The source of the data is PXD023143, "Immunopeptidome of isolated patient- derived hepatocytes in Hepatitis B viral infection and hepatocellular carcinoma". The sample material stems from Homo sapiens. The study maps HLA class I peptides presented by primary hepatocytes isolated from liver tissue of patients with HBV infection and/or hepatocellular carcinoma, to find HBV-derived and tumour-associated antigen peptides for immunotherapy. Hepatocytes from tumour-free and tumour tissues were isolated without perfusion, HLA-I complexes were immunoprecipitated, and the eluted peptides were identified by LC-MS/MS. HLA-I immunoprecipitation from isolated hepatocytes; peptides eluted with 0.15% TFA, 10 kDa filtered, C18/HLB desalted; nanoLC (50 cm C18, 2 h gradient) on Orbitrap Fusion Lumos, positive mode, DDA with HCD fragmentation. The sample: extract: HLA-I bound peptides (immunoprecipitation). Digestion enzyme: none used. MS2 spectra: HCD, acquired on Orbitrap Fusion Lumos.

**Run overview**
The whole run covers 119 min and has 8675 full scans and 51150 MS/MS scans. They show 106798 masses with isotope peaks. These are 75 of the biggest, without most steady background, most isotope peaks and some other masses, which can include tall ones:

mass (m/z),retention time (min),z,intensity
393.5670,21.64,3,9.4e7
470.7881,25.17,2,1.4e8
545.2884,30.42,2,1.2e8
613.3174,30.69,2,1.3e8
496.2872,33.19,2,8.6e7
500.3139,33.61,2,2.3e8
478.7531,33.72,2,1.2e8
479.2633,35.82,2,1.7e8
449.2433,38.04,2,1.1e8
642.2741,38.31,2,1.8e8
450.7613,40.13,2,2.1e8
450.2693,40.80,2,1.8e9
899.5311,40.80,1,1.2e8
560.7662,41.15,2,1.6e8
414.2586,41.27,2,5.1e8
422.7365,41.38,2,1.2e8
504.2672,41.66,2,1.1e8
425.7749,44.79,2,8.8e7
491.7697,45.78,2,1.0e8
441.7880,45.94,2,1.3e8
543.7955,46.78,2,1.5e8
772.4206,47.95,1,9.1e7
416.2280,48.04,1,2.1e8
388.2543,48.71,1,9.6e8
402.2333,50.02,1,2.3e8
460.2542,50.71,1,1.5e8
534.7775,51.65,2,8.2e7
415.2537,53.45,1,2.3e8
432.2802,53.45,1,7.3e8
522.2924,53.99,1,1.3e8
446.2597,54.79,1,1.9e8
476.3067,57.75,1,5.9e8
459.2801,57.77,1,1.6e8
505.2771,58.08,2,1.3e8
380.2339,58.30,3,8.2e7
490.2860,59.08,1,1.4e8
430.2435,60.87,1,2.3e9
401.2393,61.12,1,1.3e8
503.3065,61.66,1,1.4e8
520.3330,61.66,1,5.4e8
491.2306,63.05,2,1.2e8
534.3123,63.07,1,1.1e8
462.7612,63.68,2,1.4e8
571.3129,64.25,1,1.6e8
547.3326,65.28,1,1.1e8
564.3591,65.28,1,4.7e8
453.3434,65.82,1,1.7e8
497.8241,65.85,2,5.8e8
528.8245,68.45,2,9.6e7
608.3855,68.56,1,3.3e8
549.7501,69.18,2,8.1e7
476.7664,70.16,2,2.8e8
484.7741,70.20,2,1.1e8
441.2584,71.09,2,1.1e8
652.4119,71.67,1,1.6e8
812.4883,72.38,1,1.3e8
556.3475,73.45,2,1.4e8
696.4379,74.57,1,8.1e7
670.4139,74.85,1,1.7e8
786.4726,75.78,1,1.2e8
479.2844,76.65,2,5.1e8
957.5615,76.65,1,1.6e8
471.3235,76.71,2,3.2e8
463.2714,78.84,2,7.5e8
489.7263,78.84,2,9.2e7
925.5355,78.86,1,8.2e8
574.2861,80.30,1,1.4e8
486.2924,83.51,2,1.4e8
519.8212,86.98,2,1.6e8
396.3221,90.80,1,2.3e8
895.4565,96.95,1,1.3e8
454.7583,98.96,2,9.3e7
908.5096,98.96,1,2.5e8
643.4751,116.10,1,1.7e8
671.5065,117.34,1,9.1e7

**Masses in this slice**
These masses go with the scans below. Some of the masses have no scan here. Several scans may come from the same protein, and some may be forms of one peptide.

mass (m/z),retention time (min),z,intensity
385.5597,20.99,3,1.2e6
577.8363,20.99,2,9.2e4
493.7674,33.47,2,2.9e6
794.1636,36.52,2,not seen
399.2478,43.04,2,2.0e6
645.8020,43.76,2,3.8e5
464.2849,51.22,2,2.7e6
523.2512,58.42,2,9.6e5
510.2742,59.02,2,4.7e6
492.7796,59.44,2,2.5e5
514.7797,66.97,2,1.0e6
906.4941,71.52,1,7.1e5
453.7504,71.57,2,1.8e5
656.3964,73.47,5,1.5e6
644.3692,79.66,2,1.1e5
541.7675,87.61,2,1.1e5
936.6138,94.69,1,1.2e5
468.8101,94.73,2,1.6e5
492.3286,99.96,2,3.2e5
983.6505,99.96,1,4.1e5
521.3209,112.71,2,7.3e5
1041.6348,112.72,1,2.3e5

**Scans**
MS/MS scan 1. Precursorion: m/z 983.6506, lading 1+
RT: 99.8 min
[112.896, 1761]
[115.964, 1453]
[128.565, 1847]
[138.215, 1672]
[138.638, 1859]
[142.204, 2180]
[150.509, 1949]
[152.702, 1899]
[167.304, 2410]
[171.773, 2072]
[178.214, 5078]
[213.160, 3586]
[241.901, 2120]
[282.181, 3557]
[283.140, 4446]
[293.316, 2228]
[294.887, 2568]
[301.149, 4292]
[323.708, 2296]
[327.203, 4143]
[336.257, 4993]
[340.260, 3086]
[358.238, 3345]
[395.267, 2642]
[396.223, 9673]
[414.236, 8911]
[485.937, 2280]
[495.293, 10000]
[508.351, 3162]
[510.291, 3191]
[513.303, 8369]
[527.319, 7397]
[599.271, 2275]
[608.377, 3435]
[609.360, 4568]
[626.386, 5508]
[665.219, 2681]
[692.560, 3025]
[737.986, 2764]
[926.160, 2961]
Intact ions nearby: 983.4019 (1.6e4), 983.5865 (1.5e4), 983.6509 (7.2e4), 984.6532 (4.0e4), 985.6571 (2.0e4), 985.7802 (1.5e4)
Ion assignments: 213.160 b2, 327.203 b3, 414.236 b4, 513.303 b5, 626.386 b6, 340.260 y3-H2O, 396.223 b4-H2O, 495.293 b5-H2O, 608.377 b6-H2O, 609.360 b6-NH3, 283.140 internal VNS-H2O, 301.149 internal VNS
Putative peptide: IVNSVILIL (90%)
Protein: Glioma pathogenesis-related protein 1 (GLIPR1, P48060)

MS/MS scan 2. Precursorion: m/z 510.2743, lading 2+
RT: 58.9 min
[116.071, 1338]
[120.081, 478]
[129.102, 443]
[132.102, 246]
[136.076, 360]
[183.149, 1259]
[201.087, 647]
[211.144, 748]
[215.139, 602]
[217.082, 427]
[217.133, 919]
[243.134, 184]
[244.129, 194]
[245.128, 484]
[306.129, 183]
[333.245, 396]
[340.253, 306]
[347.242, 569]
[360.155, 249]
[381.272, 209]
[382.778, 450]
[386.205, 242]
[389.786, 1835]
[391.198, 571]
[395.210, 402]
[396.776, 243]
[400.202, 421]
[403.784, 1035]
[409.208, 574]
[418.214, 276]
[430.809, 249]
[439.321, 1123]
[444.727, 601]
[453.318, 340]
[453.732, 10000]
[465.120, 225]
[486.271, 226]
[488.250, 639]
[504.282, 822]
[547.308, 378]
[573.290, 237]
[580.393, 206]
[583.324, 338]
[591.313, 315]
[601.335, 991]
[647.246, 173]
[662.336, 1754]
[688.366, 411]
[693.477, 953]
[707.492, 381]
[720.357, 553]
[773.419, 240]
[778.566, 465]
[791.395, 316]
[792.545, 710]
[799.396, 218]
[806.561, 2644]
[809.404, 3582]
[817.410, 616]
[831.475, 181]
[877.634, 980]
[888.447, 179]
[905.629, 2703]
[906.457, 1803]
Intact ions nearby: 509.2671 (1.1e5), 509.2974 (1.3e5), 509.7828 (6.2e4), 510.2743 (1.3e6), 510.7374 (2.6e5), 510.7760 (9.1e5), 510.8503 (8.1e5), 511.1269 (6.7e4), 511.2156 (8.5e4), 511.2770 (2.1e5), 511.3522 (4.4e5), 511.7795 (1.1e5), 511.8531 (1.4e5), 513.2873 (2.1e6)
Ion assignments: 306.129 y3, 547.308 y5, 662.336 y6, 809.404 y7, 906.457 y8, 453.732 y8 2+, 211.144 b2, 601.335 b5, 201.087 y2-H2O, 791.395 y7-H2O, 888.447 y8-H2O, 444.727 y8-H2O 2+, 583.324 b5-H2O, 183.149 a2, 217.082 internal SE, 217.133 internal PF-CO, 244.129 internal DK, 245.128 internal PF, 360.155 internal PFD, 391.198 internal FDK, 488.250 internal PFDK, 504.282 internal FDKI, 688.366 internal PFDKIS, 120.081 immonium F
Putative peptide: LPFDKISEA (99%)
Protein: All-trans-retinol dehydrogenase [NAD(+)] ADH4 (ADH4, P08319)

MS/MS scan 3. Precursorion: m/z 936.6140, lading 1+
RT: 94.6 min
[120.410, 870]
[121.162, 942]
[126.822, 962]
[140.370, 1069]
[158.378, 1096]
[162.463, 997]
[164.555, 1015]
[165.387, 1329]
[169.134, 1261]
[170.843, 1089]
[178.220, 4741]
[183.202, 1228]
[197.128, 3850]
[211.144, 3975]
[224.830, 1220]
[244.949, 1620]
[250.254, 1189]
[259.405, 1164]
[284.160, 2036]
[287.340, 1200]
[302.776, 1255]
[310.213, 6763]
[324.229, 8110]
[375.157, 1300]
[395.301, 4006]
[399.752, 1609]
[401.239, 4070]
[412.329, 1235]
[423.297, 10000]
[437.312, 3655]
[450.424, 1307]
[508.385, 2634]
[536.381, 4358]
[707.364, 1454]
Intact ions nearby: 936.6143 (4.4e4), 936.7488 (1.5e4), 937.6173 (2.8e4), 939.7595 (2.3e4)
Ion assignments: 401.239 y4, 197.128 b2, 310.213 b3, 423.297 b4, 536.381 b5, 169.134 a2, 395.301 a4, 508.385 a5, 284.160 internal PVS, 324.229 internal PLI, 437.312 internal PLII
Putative peptide: VPLIIPVSV (99%)
Protein: Mitotic deacetylase-associated SANT domain protein (MIDEAS, Q6PJG2)

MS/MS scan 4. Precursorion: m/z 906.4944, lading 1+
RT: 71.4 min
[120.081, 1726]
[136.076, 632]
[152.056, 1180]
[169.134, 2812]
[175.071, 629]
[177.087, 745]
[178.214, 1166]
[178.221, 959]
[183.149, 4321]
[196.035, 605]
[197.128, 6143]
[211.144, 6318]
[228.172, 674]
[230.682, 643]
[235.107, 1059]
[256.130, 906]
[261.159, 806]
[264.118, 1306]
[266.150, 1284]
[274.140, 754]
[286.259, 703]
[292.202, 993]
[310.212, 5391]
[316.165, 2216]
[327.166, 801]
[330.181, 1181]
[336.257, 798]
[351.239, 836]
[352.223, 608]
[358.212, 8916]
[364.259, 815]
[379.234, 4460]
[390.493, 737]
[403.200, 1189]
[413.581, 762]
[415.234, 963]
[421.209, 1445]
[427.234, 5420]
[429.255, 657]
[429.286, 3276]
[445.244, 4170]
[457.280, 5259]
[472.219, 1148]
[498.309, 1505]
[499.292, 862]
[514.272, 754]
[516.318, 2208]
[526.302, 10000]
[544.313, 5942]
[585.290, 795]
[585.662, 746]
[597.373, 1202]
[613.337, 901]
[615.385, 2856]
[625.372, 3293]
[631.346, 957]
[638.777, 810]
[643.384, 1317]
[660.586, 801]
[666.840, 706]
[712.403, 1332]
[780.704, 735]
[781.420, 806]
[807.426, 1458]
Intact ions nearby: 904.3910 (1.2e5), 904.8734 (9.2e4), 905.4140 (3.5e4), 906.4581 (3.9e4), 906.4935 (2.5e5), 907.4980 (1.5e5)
Ion assignments: 177.087 y2, 264.118 y3, 807.426 y8, 197.128 b2, 310.212 b3, 457.280 b4, 544.313 b5, 643.384 b6, 526.302 b5-H2O, 625.372 b6-H2O, 712.403 b7-H2O, 169.134 a2, 429.286 a4, 516.318 a5, 615.385 a6, 256.130 internal SVS-H2O, 274.140 internal SVS, 358.212 internal PIF, 421.209 internal FSVS, 445.244 internal PIFS, 631.346 internal PIFSVS, 120.081 immonium F
Putative peptide: VPIFSVSSA (99%)
Protein: Glioma pathogenesis-related protein 1 (GLIPR1, P48060)

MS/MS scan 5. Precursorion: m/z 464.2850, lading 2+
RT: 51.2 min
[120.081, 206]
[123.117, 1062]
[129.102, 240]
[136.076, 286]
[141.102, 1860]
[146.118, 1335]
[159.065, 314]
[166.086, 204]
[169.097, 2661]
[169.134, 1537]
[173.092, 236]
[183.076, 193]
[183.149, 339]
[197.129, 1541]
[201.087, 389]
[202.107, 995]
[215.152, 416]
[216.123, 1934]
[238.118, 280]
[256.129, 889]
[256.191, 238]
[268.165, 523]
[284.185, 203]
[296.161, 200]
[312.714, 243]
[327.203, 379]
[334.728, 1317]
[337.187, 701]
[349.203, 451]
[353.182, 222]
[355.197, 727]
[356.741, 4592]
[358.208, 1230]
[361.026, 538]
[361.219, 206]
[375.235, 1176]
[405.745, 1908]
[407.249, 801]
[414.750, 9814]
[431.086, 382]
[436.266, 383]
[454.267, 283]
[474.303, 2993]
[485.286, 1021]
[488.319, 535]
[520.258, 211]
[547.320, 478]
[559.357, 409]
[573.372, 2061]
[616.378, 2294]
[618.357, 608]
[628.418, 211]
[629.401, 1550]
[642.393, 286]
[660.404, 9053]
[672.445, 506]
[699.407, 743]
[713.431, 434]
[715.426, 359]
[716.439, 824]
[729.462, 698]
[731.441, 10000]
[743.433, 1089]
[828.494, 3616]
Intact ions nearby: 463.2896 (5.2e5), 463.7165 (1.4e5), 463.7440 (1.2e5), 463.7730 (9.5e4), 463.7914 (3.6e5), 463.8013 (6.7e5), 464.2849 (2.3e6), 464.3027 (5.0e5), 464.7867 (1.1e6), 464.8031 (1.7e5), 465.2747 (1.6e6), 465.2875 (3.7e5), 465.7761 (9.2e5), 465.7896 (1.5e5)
Ion assignments: 375.235 y3, 474.303 y4, 573.372 y5, 660.404 y6, 731.441 y7, 828.494 y8, 414.750 y8 2+, 197.129 b2, 268.165 b3, 355.197 b4, 454.267 b5, 358.208 y3-NH3, 642.393 y6-H2O, 713.431 y7-H2O, 405.745 y8-H2O 2+, 337.187 b4-H2O, 169.134 a2, 327.203 a4, 141.102 internal PA-CO, 169.097 internal PA, 238.118 internal PAS-H2O, 256.129 internal PAS
Putative peptide: VPASVVSRI (99%)
Protein: Ankyrin repeat and KH domain-containing protein 1 (ANKHD1, Q8IWZ3)
Probable co-eluting peptide: EALGAIRTV (2+, m/z 465.27): 201.087 b2, 488.319 y4, 559.357 y5, 616.378 y6, 729.462 y7

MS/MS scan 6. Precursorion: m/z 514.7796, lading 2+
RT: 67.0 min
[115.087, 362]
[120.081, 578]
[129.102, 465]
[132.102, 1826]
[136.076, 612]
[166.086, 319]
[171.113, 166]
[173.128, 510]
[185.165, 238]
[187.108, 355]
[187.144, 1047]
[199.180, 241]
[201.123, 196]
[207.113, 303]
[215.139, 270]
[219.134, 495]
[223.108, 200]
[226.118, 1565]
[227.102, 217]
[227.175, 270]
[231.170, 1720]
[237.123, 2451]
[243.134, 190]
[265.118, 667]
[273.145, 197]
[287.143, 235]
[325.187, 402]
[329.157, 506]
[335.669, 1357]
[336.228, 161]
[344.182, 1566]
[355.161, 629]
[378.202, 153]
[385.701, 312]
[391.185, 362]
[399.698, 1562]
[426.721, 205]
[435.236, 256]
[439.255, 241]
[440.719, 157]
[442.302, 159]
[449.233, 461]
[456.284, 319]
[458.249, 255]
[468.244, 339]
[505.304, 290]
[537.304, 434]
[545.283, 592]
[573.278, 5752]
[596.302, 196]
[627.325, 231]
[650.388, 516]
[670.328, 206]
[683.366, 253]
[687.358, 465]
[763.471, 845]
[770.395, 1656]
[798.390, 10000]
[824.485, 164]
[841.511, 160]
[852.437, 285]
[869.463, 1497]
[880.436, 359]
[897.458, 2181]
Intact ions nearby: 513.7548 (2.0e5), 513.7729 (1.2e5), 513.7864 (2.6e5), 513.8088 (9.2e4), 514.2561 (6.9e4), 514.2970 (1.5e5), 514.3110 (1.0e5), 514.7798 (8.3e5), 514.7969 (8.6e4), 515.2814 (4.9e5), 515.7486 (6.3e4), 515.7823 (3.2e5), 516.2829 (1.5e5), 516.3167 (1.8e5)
Ion assignments: 132.102 y1, 231.170 y2, 456.284 y4, 329.157 b3, 573.278 b5, 287.143 b5 2+, 670.328 b6, 335.669 b6 2+, 798.390 b7, 399.698 b7 2+, 897.458 b8, 449.233 b8 2+, 439.255 y4-NH3, 391.185 b7-NH3 2+, 880.436 b8-NH3, 440.719 b8-NH3 2+, 545.283 a5, 770.395 a7, 869.463 a8, 226.118 internal PQ, 325.187 internal PQV, 458.249 internal GRPF, 120.081 immonium F
Putative peptide: DGRPFPQVI (90%)
Protein: Fructose-bisphosphate aldolase A (ALDOA, P04075)

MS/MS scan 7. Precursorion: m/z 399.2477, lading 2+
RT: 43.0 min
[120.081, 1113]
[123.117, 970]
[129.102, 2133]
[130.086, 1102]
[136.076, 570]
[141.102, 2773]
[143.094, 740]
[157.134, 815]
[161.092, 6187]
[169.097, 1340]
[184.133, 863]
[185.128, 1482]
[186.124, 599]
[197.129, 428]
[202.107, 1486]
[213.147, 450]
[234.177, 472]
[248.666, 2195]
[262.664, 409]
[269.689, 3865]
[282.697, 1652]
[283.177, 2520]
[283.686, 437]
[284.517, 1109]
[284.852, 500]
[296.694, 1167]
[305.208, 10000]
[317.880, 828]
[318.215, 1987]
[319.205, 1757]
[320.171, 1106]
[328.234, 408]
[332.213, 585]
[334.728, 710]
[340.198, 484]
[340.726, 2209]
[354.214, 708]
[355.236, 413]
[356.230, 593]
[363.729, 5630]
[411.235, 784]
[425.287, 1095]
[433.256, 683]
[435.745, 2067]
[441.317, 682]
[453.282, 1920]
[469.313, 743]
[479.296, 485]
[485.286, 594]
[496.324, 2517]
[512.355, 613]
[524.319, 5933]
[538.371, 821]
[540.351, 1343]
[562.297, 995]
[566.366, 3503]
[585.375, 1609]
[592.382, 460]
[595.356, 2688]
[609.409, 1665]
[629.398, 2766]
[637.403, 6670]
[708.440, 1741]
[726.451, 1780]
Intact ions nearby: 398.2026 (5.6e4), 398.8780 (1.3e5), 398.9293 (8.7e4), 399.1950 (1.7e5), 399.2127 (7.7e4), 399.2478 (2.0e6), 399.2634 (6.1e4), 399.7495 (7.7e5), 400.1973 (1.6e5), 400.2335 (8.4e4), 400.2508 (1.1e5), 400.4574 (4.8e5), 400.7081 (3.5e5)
Ion assignments: 161.092 y2, 629.398 y7, 726.451 y8, 363.729 y8 2+, 169.097 b2, 354.214 b4, 411.235 b5, 524.319 b6, 262.664 b6 2+, 637.403 b7, 319.205 b7 2+, 708.440 b8, 141.102 a2, 496.324 a6, 609.409 a7, 283.177 internal PGK, 340.198 internal PGKG, 355.236 internal GILA, 356.230 internal GKGI, 453.282 internal PGKGI, 566.366 internal PGKGIL
Putative peptide: APGKGILAA (99%)
Protein: Fructose-bisphosphate aldolase A (ALDOA, P04075) (or a close relative)

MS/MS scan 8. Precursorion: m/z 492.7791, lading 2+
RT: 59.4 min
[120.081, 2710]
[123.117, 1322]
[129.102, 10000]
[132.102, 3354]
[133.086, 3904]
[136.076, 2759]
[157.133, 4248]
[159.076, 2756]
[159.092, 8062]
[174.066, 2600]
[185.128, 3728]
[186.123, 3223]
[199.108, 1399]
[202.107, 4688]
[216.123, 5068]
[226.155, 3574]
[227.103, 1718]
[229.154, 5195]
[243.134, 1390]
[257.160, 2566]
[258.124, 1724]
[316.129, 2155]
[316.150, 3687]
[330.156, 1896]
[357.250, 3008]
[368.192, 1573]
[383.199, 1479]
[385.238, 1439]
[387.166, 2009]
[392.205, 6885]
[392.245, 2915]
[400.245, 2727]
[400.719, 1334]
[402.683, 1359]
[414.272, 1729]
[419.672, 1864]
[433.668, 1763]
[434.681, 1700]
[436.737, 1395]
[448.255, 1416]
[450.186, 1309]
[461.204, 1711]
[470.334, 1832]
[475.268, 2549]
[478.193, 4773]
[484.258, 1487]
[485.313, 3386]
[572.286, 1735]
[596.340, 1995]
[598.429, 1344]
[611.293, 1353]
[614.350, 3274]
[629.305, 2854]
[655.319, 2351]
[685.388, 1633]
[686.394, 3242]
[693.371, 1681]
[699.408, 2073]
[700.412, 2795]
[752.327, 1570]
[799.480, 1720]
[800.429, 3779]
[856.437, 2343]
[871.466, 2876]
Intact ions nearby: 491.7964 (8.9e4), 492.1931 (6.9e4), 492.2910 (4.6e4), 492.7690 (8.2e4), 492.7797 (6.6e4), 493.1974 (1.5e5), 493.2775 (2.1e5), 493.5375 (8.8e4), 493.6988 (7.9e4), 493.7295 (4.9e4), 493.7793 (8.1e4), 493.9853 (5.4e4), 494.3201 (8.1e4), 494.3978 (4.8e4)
Ion assignments: 132.102 y1, 229.154 y2, 357.250 y3, 414.272 y4, 485.313 y5, 614.350 y6, 800.429 y7, 400.719 y7 2+, 871.466 y8, 185.128 b2, 596.340 y6-H2O, 392.205 y7-NH3 2+, 157.133 a2, 257.160 internal AGK, 387.166 internal AWE, 159.092 immonium W
Putative peptide: IAWEAGKPL (99%)
Protein: All-trans-retinol dehydrogenase [NAD(+)] ADH4 (ADH4, P08319)

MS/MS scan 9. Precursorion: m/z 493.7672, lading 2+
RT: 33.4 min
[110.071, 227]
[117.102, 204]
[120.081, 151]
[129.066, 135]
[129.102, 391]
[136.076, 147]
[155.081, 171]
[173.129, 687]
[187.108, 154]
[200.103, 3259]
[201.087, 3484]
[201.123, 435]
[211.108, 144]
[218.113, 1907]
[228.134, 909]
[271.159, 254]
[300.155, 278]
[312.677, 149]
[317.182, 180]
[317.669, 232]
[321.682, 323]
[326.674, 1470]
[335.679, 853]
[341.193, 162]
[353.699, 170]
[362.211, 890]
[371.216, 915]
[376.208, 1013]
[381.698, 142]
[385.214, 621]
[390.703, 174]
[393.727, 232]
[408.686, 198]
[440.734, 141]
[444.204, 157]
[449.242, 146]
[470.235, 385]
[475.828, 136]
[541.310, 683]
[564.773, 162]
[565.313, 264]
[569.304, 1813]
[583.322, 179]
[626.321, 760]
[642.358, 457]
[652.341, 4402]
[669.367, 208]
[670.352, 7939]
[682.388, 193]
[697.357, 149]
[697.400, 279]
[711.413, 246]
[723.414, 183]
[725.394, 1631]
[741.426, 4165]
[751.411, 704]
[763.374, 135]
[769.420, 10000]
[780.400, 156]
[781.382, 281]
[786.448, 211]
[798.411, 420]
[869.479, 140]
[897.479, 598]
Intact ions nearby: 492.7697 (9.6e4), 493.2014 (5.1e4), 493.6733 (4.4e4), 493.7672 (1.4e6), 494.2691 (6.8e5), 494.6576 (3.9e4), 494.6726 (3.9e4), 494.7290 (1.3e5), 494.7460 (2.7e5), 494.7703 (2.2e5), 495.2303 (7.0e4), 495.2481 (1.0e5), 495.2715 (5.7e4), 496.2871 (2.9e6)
Ion assignments: 218.113 y2, 317.182 y3, 341.193 b3, 470.235 b4, 569.304 b5, 670.352 b6, 335.679 b6 2+, 769.420 b7, 385.214 b7 2+, 897.479 b8, 449.242 b8 2+, 200.103 y2-H2O, 201.087 y2-NH3, 300.155 y3-NH3, 652.341 b6-H2O, 326.674 b6-H2O 2+, 751.411 b7-H2O, 376.208 b7-H2O 2+, 440.734 b8-NH3 2+, 541.310 a5, 642.358 a6, 741.426 a7, 869.479 a8, 173.129 internal VT-CO, 201.123 internal VT, 228.134 internal VQ, 583.322 internal PREVT, 682.388 internal PREVTV
Putative peptide: SPREVTVQA (99%)
Protein: C3 and PZP-like alpha-2-macroglobulin domain-containing protein 8 (CPAMD8, Q8IZJ3)

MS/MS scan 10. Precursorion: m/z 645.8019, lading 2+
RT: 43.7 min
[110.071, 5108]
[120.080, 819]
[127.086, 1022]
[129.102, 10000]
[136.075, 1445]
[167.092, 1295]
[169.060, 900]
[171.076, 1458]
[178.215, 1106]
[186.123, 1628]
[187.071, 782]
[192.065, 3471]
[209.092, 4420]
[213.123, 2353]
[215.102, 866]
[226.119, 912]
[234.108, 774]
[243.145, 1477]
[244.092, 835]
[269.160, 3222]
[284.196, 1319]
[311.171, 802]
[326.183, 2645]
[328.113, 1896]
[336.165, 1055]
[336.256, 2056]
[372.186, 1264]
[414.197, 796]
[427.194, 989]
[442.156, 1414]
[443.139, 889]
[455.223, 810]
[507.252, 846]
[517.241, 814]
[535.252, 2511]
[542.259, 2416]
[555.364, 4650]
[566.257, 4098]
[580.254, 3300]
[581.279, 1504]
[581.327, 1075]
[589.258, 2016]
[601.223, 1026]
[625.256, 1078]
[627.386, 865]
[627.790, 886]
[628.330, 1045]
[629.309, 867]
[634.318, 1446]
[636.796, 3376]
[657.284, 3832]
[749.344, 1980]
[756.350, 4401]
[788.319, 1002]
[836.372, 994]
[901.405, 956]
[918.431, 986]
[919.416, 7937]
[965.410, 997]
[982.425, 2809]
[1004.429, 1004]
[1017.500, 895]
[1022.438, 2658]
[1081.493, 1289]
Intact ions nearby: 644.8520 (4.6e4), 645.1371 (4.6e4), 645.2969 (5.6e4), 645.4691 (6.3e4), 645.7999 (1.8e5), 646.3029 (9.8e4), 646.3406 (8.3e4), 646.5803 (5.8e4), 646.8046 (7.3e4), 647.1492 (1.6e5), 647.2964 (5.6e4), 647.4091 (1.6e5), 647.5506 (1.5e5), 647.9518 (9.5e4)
Ion assignments: 269.160 y2, 326.183 y3, 455.223 y4, 542.259 y5, 657.284 y6, 756.350 y7, 919.416 y8, 581.279 y11 2+, 187.071 b2, 244.092 b3, 372.186 b4, 535.252 b5, 634.318 b6, 749.344 b7, 836.372 b8, 965.410 b9, 1022.438 b10, 580.254 b11 2+, 901.405 y8-H2O, 169.060 b2-H2O, 517.241 b5-H2O, 1004.429 b10-H2O, 507.252 a5, 636.796 prec-H2O 2+, 186.123 internal GK, 215.102 internal VD, 243.145 internal GGK, 110.071 immonium H, 136.075 immonium Y
Putative peptide: [+42.0106]-SGGKYVDSEGHL (99%)
Protein: Caveolin-1 (CAV1, Q03135)

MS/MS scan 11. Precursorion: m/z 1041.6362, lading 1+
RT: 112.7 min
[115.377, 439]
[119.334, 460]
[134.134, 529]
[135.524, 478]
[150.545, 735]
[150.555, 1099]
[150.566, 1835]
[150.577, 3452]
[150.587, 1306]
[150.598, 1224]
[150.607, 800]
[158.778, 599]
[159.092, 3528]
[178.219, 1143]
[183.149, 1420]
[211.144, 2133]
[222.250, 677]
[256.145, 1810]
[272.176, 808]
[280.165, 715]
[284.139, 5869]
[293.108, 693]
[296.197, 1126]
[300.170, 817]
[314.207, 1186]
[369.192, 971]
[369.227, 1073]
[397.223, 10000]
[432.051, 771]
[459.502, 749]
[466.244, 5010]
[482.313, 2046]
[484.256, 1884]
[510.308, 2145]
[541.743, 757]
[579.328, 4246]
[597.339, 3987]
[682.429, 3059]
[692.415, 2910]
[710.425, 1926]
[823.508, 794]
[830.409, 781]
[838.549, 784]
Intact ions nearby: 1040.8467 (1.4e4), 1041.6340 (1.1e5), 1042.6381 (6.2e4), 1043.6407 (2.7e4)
Ion assignments: 211.144 b2, 397.223 b3, 510.308 b4, 597.339 b5, 710.425 b6, 823.508 b7, 314.207 y3-H2O, 579.328 b5-H2O, 692.415 b6-H2O, 183.149 a2, 369.227 a3, 482.313 a4, 682.429 a6, 256.145 internal PW-CO, 272.176 internal WI-CO, 284.139 internal PW, 300.170 internal WI, 484.256 internal PWIS, 159.092 immonium W
Putative peptide: LPWISILTV (99%)
Protein: Lathosterol oxidase (SC5D, O75845)

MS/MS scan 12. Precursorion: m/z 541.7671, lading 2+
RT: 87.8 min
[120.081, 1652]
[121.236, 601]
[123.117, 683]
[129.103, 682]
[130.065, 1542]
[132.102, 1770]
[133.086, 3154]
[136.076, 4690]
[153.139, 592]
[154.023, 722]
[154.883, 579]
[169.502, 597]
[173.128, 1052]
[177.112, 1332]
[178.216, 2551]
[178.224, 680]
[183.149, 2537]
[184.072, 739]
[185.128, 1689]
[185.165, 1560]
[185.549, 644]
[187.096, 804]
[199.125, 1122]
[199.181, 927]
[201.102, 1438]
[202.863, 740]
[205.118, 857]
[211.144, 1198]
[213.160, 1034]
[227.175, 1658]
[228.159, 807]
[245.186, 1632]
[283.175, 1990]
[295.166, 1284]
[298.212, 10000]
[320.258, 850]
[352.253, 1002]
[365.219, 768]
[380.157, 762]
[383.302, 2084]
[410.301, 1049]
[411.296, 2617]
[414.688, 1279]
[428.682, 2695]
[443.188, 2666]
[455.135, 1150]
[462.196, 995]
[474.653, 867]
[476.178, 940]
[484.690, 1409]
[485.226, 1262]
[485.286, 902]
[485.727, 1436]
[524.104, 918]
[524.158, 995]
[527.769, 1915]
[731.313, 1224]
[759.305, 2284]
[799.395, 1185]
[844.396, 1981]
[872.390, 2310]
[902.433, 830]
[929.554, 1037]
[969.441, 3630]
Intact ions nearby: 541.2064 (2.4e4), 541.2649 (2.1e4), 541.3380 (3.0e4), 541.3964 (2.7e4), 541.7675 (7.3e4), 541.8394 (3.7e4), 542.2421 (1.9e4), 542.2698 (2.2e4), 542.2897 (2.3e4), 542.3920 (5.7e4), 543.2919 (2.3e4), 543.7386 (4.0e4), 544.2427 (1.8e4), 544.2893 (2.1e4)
Ion assignments: none made
Putative peptide: not identified

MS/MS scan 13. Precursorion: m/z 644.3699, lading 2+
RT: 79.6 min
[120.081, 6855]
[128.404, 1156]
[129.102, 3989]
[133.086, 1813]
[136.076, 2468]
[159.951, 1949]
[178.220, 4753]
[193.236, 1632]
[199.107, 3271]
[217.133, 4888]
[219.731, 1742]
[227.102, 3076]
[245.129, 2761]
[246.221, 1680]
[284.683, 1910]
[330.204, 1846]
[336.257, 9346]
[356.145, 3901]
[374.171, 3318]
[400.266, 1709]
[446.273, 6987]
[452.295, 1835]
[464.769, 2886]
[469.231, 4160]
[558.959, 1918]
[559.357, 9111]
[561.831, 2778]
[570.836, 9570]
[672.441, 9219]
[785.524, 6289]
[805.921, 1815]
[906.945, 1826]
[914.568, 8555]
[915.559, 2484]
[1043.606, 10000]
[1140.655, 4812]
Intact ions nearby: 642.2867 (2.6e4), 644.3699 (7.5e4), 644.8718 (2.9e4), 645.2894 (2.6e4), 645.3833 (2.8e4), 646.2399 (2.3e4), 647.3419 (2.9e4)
Ion assignments: 446.273 y4, 559.357 y5, 672.441 y6, 785.524 y7, 914.568 y8, 1043.606 y9, 1140.655 y10, 570.836 y10 2+, 245.129 b2, 374.171 b3, 561.831 y10-H2O 2+, 217.133 a2, 199.107 internal PE-CO, 227.102 internal PE, 356.145 internal PEE, 469.231 internal PEEL, 120.081 immonium F
Putative peptide: FPEELIIGRTI (99%)
Protein: All-trans-retinol dehydrogenase [NAD(+)] ADH4 (ADH4, P08319)

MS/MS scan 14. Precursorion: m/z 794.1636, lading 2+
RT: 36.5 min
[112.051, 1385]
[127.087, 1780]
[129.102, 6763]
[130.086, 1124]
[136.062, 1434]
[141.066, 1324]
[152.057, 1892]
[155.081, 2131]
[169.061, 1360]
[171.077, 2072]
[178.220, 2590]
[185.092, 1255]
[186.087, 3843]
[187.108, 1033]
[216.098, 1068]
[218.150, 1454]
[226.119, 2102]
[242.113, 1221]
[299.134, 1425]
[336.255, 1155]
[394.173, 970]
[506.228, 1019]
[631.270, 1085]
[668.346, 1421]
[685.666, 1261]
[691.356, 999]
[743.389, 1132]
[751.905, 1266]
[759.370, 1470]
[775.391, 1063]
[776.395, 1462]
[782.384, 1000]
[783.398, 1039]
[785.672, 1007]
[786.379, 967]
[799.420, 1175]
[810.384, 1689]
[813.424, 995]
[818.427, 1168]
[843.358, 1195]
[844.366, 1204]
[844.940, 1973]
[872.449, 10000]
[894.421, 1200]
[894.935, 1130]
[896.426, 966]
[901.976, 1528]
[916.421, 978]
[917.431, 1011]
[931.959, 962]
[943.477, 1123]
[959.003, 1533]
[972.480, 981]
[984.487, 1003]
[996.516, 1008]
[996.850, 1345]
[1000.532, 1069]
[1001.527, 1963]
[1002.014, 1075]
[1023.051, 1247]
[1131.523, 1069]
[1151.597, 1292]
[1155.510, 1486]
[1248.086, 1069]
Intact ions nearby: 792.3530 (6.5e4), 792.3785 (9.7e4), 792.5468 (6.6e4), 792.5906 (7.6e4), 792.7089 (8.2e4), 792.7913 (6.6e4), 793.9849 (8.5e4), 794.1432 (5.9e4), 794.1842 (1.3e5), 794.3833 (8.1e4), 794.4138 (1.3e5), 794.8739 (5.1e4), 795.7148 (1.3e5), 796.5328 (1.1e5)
Ion assignments: none made
Putative peptide: no confident match

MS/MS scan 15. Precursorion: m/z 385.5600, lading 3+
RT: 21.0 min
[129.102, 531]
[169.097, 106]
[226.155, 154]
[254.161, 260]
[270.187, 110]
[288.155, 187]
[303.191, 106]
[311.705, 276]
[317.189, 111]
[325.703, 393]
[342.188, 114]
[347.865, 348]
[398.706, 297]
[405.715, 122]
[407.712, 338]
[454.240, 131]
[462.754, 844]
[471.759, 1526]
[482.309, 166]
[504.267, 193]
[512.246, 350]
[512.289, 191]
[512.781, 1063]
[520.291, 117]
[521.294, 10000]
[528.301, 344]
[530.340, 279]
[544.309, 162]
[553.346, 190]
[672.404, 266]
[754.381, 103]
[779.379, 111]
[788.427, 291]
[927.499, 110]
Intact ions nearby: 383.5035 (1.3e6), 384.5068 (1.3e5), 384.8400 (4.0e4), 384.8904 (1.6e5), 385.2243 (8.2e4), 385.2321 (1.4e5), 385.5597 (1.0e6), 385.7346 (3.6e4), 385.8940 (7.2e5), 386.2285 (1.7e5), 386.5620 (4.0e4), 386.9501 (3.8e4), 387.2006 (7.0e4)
Ion assignments: 530.340 y4, 788.427 y6, 521.294 y8 2+, 347.865 y8 3+, 927.499 y7-NH3, 512.289 y8-H2O 2+, 512.781 y8-NH3 2+, 254.161 internal PR, 512.246 internal PREE
Putative peptide: IPREEQRKV (90%)
Protein: ATP-dependent RNA helicase A (DHX9, Q08211)

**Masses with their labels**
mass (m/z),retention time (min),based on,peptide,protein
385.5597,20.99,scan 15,IPREEQRKV,DHX9
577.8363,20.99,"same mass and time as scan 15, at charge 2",IPREEQRKV,DHX9
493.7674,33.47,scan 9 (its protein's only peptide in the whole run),SPREVTVQA,CPAMD8 (rests on one peptide)
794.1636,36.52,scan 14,not assigned,-
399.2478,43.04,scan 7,APGKGILAA,ALDOA (or a close relative)
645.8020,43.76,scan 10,[+42.0106]-SGGKYVDSEGHL,CAV1
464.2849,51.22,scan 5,VPASVVSRI,ANKHD1
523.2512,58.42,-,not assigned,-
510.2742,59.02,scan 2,LPFDKISEA,ADH4
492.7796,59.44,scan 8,IAWEAGKPL,ADH4
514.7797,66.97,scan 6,DGRPFPQVI,ALDOA
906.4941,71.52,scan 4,VPIFSVSSA,GLIPR1
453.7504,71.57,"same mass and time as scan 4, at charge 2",VPIFSVSSA,GLIPR1
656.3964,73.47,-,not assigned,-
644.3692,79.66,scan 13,FPEELIIGRTI,ADH4
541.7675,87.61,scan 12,not assigned,-
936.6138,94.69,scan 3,VPLIIPVSV,MIDEAS
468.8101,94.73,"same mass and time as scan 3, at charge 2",VPLIIPVSV,MIDEAS
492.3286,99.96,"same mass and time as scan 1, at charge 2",IVNSVILIL,GLIPR1
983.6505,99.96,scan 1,IVNSVILIL,GLIPR1
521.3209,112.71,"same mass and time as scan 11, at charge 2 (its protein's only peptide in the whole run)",LPWISILTV,SC5D (rests on one peptide)
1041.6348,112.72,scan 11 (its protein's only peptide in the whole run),LPWISILTV,SC5D (rests on one peptide)

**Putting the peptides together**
- Scans 1 and 4: 2 peptides of Glioma pathogenesis-related protein 1 (GLIPR1, P48060). These scans cover residues 105-113 and 239-247 of its 266 residues.
- Scans 2, 8 and 13: 3 peptides of All-trans-retinol dehydrogenase [NAD(+)] ADH4 (ADH4, P08319). These scans cover residues 14-22, 310-320 and 356-364 of its 380 residues.
- Scans 6 and 7: 2 peptides of Fructose-bisphosphate aldolase A (ALDOA, P04075). These scans cover residues 25-33 and 90-98 of its 364 residues. 1 of the peptides could also come from a close relative.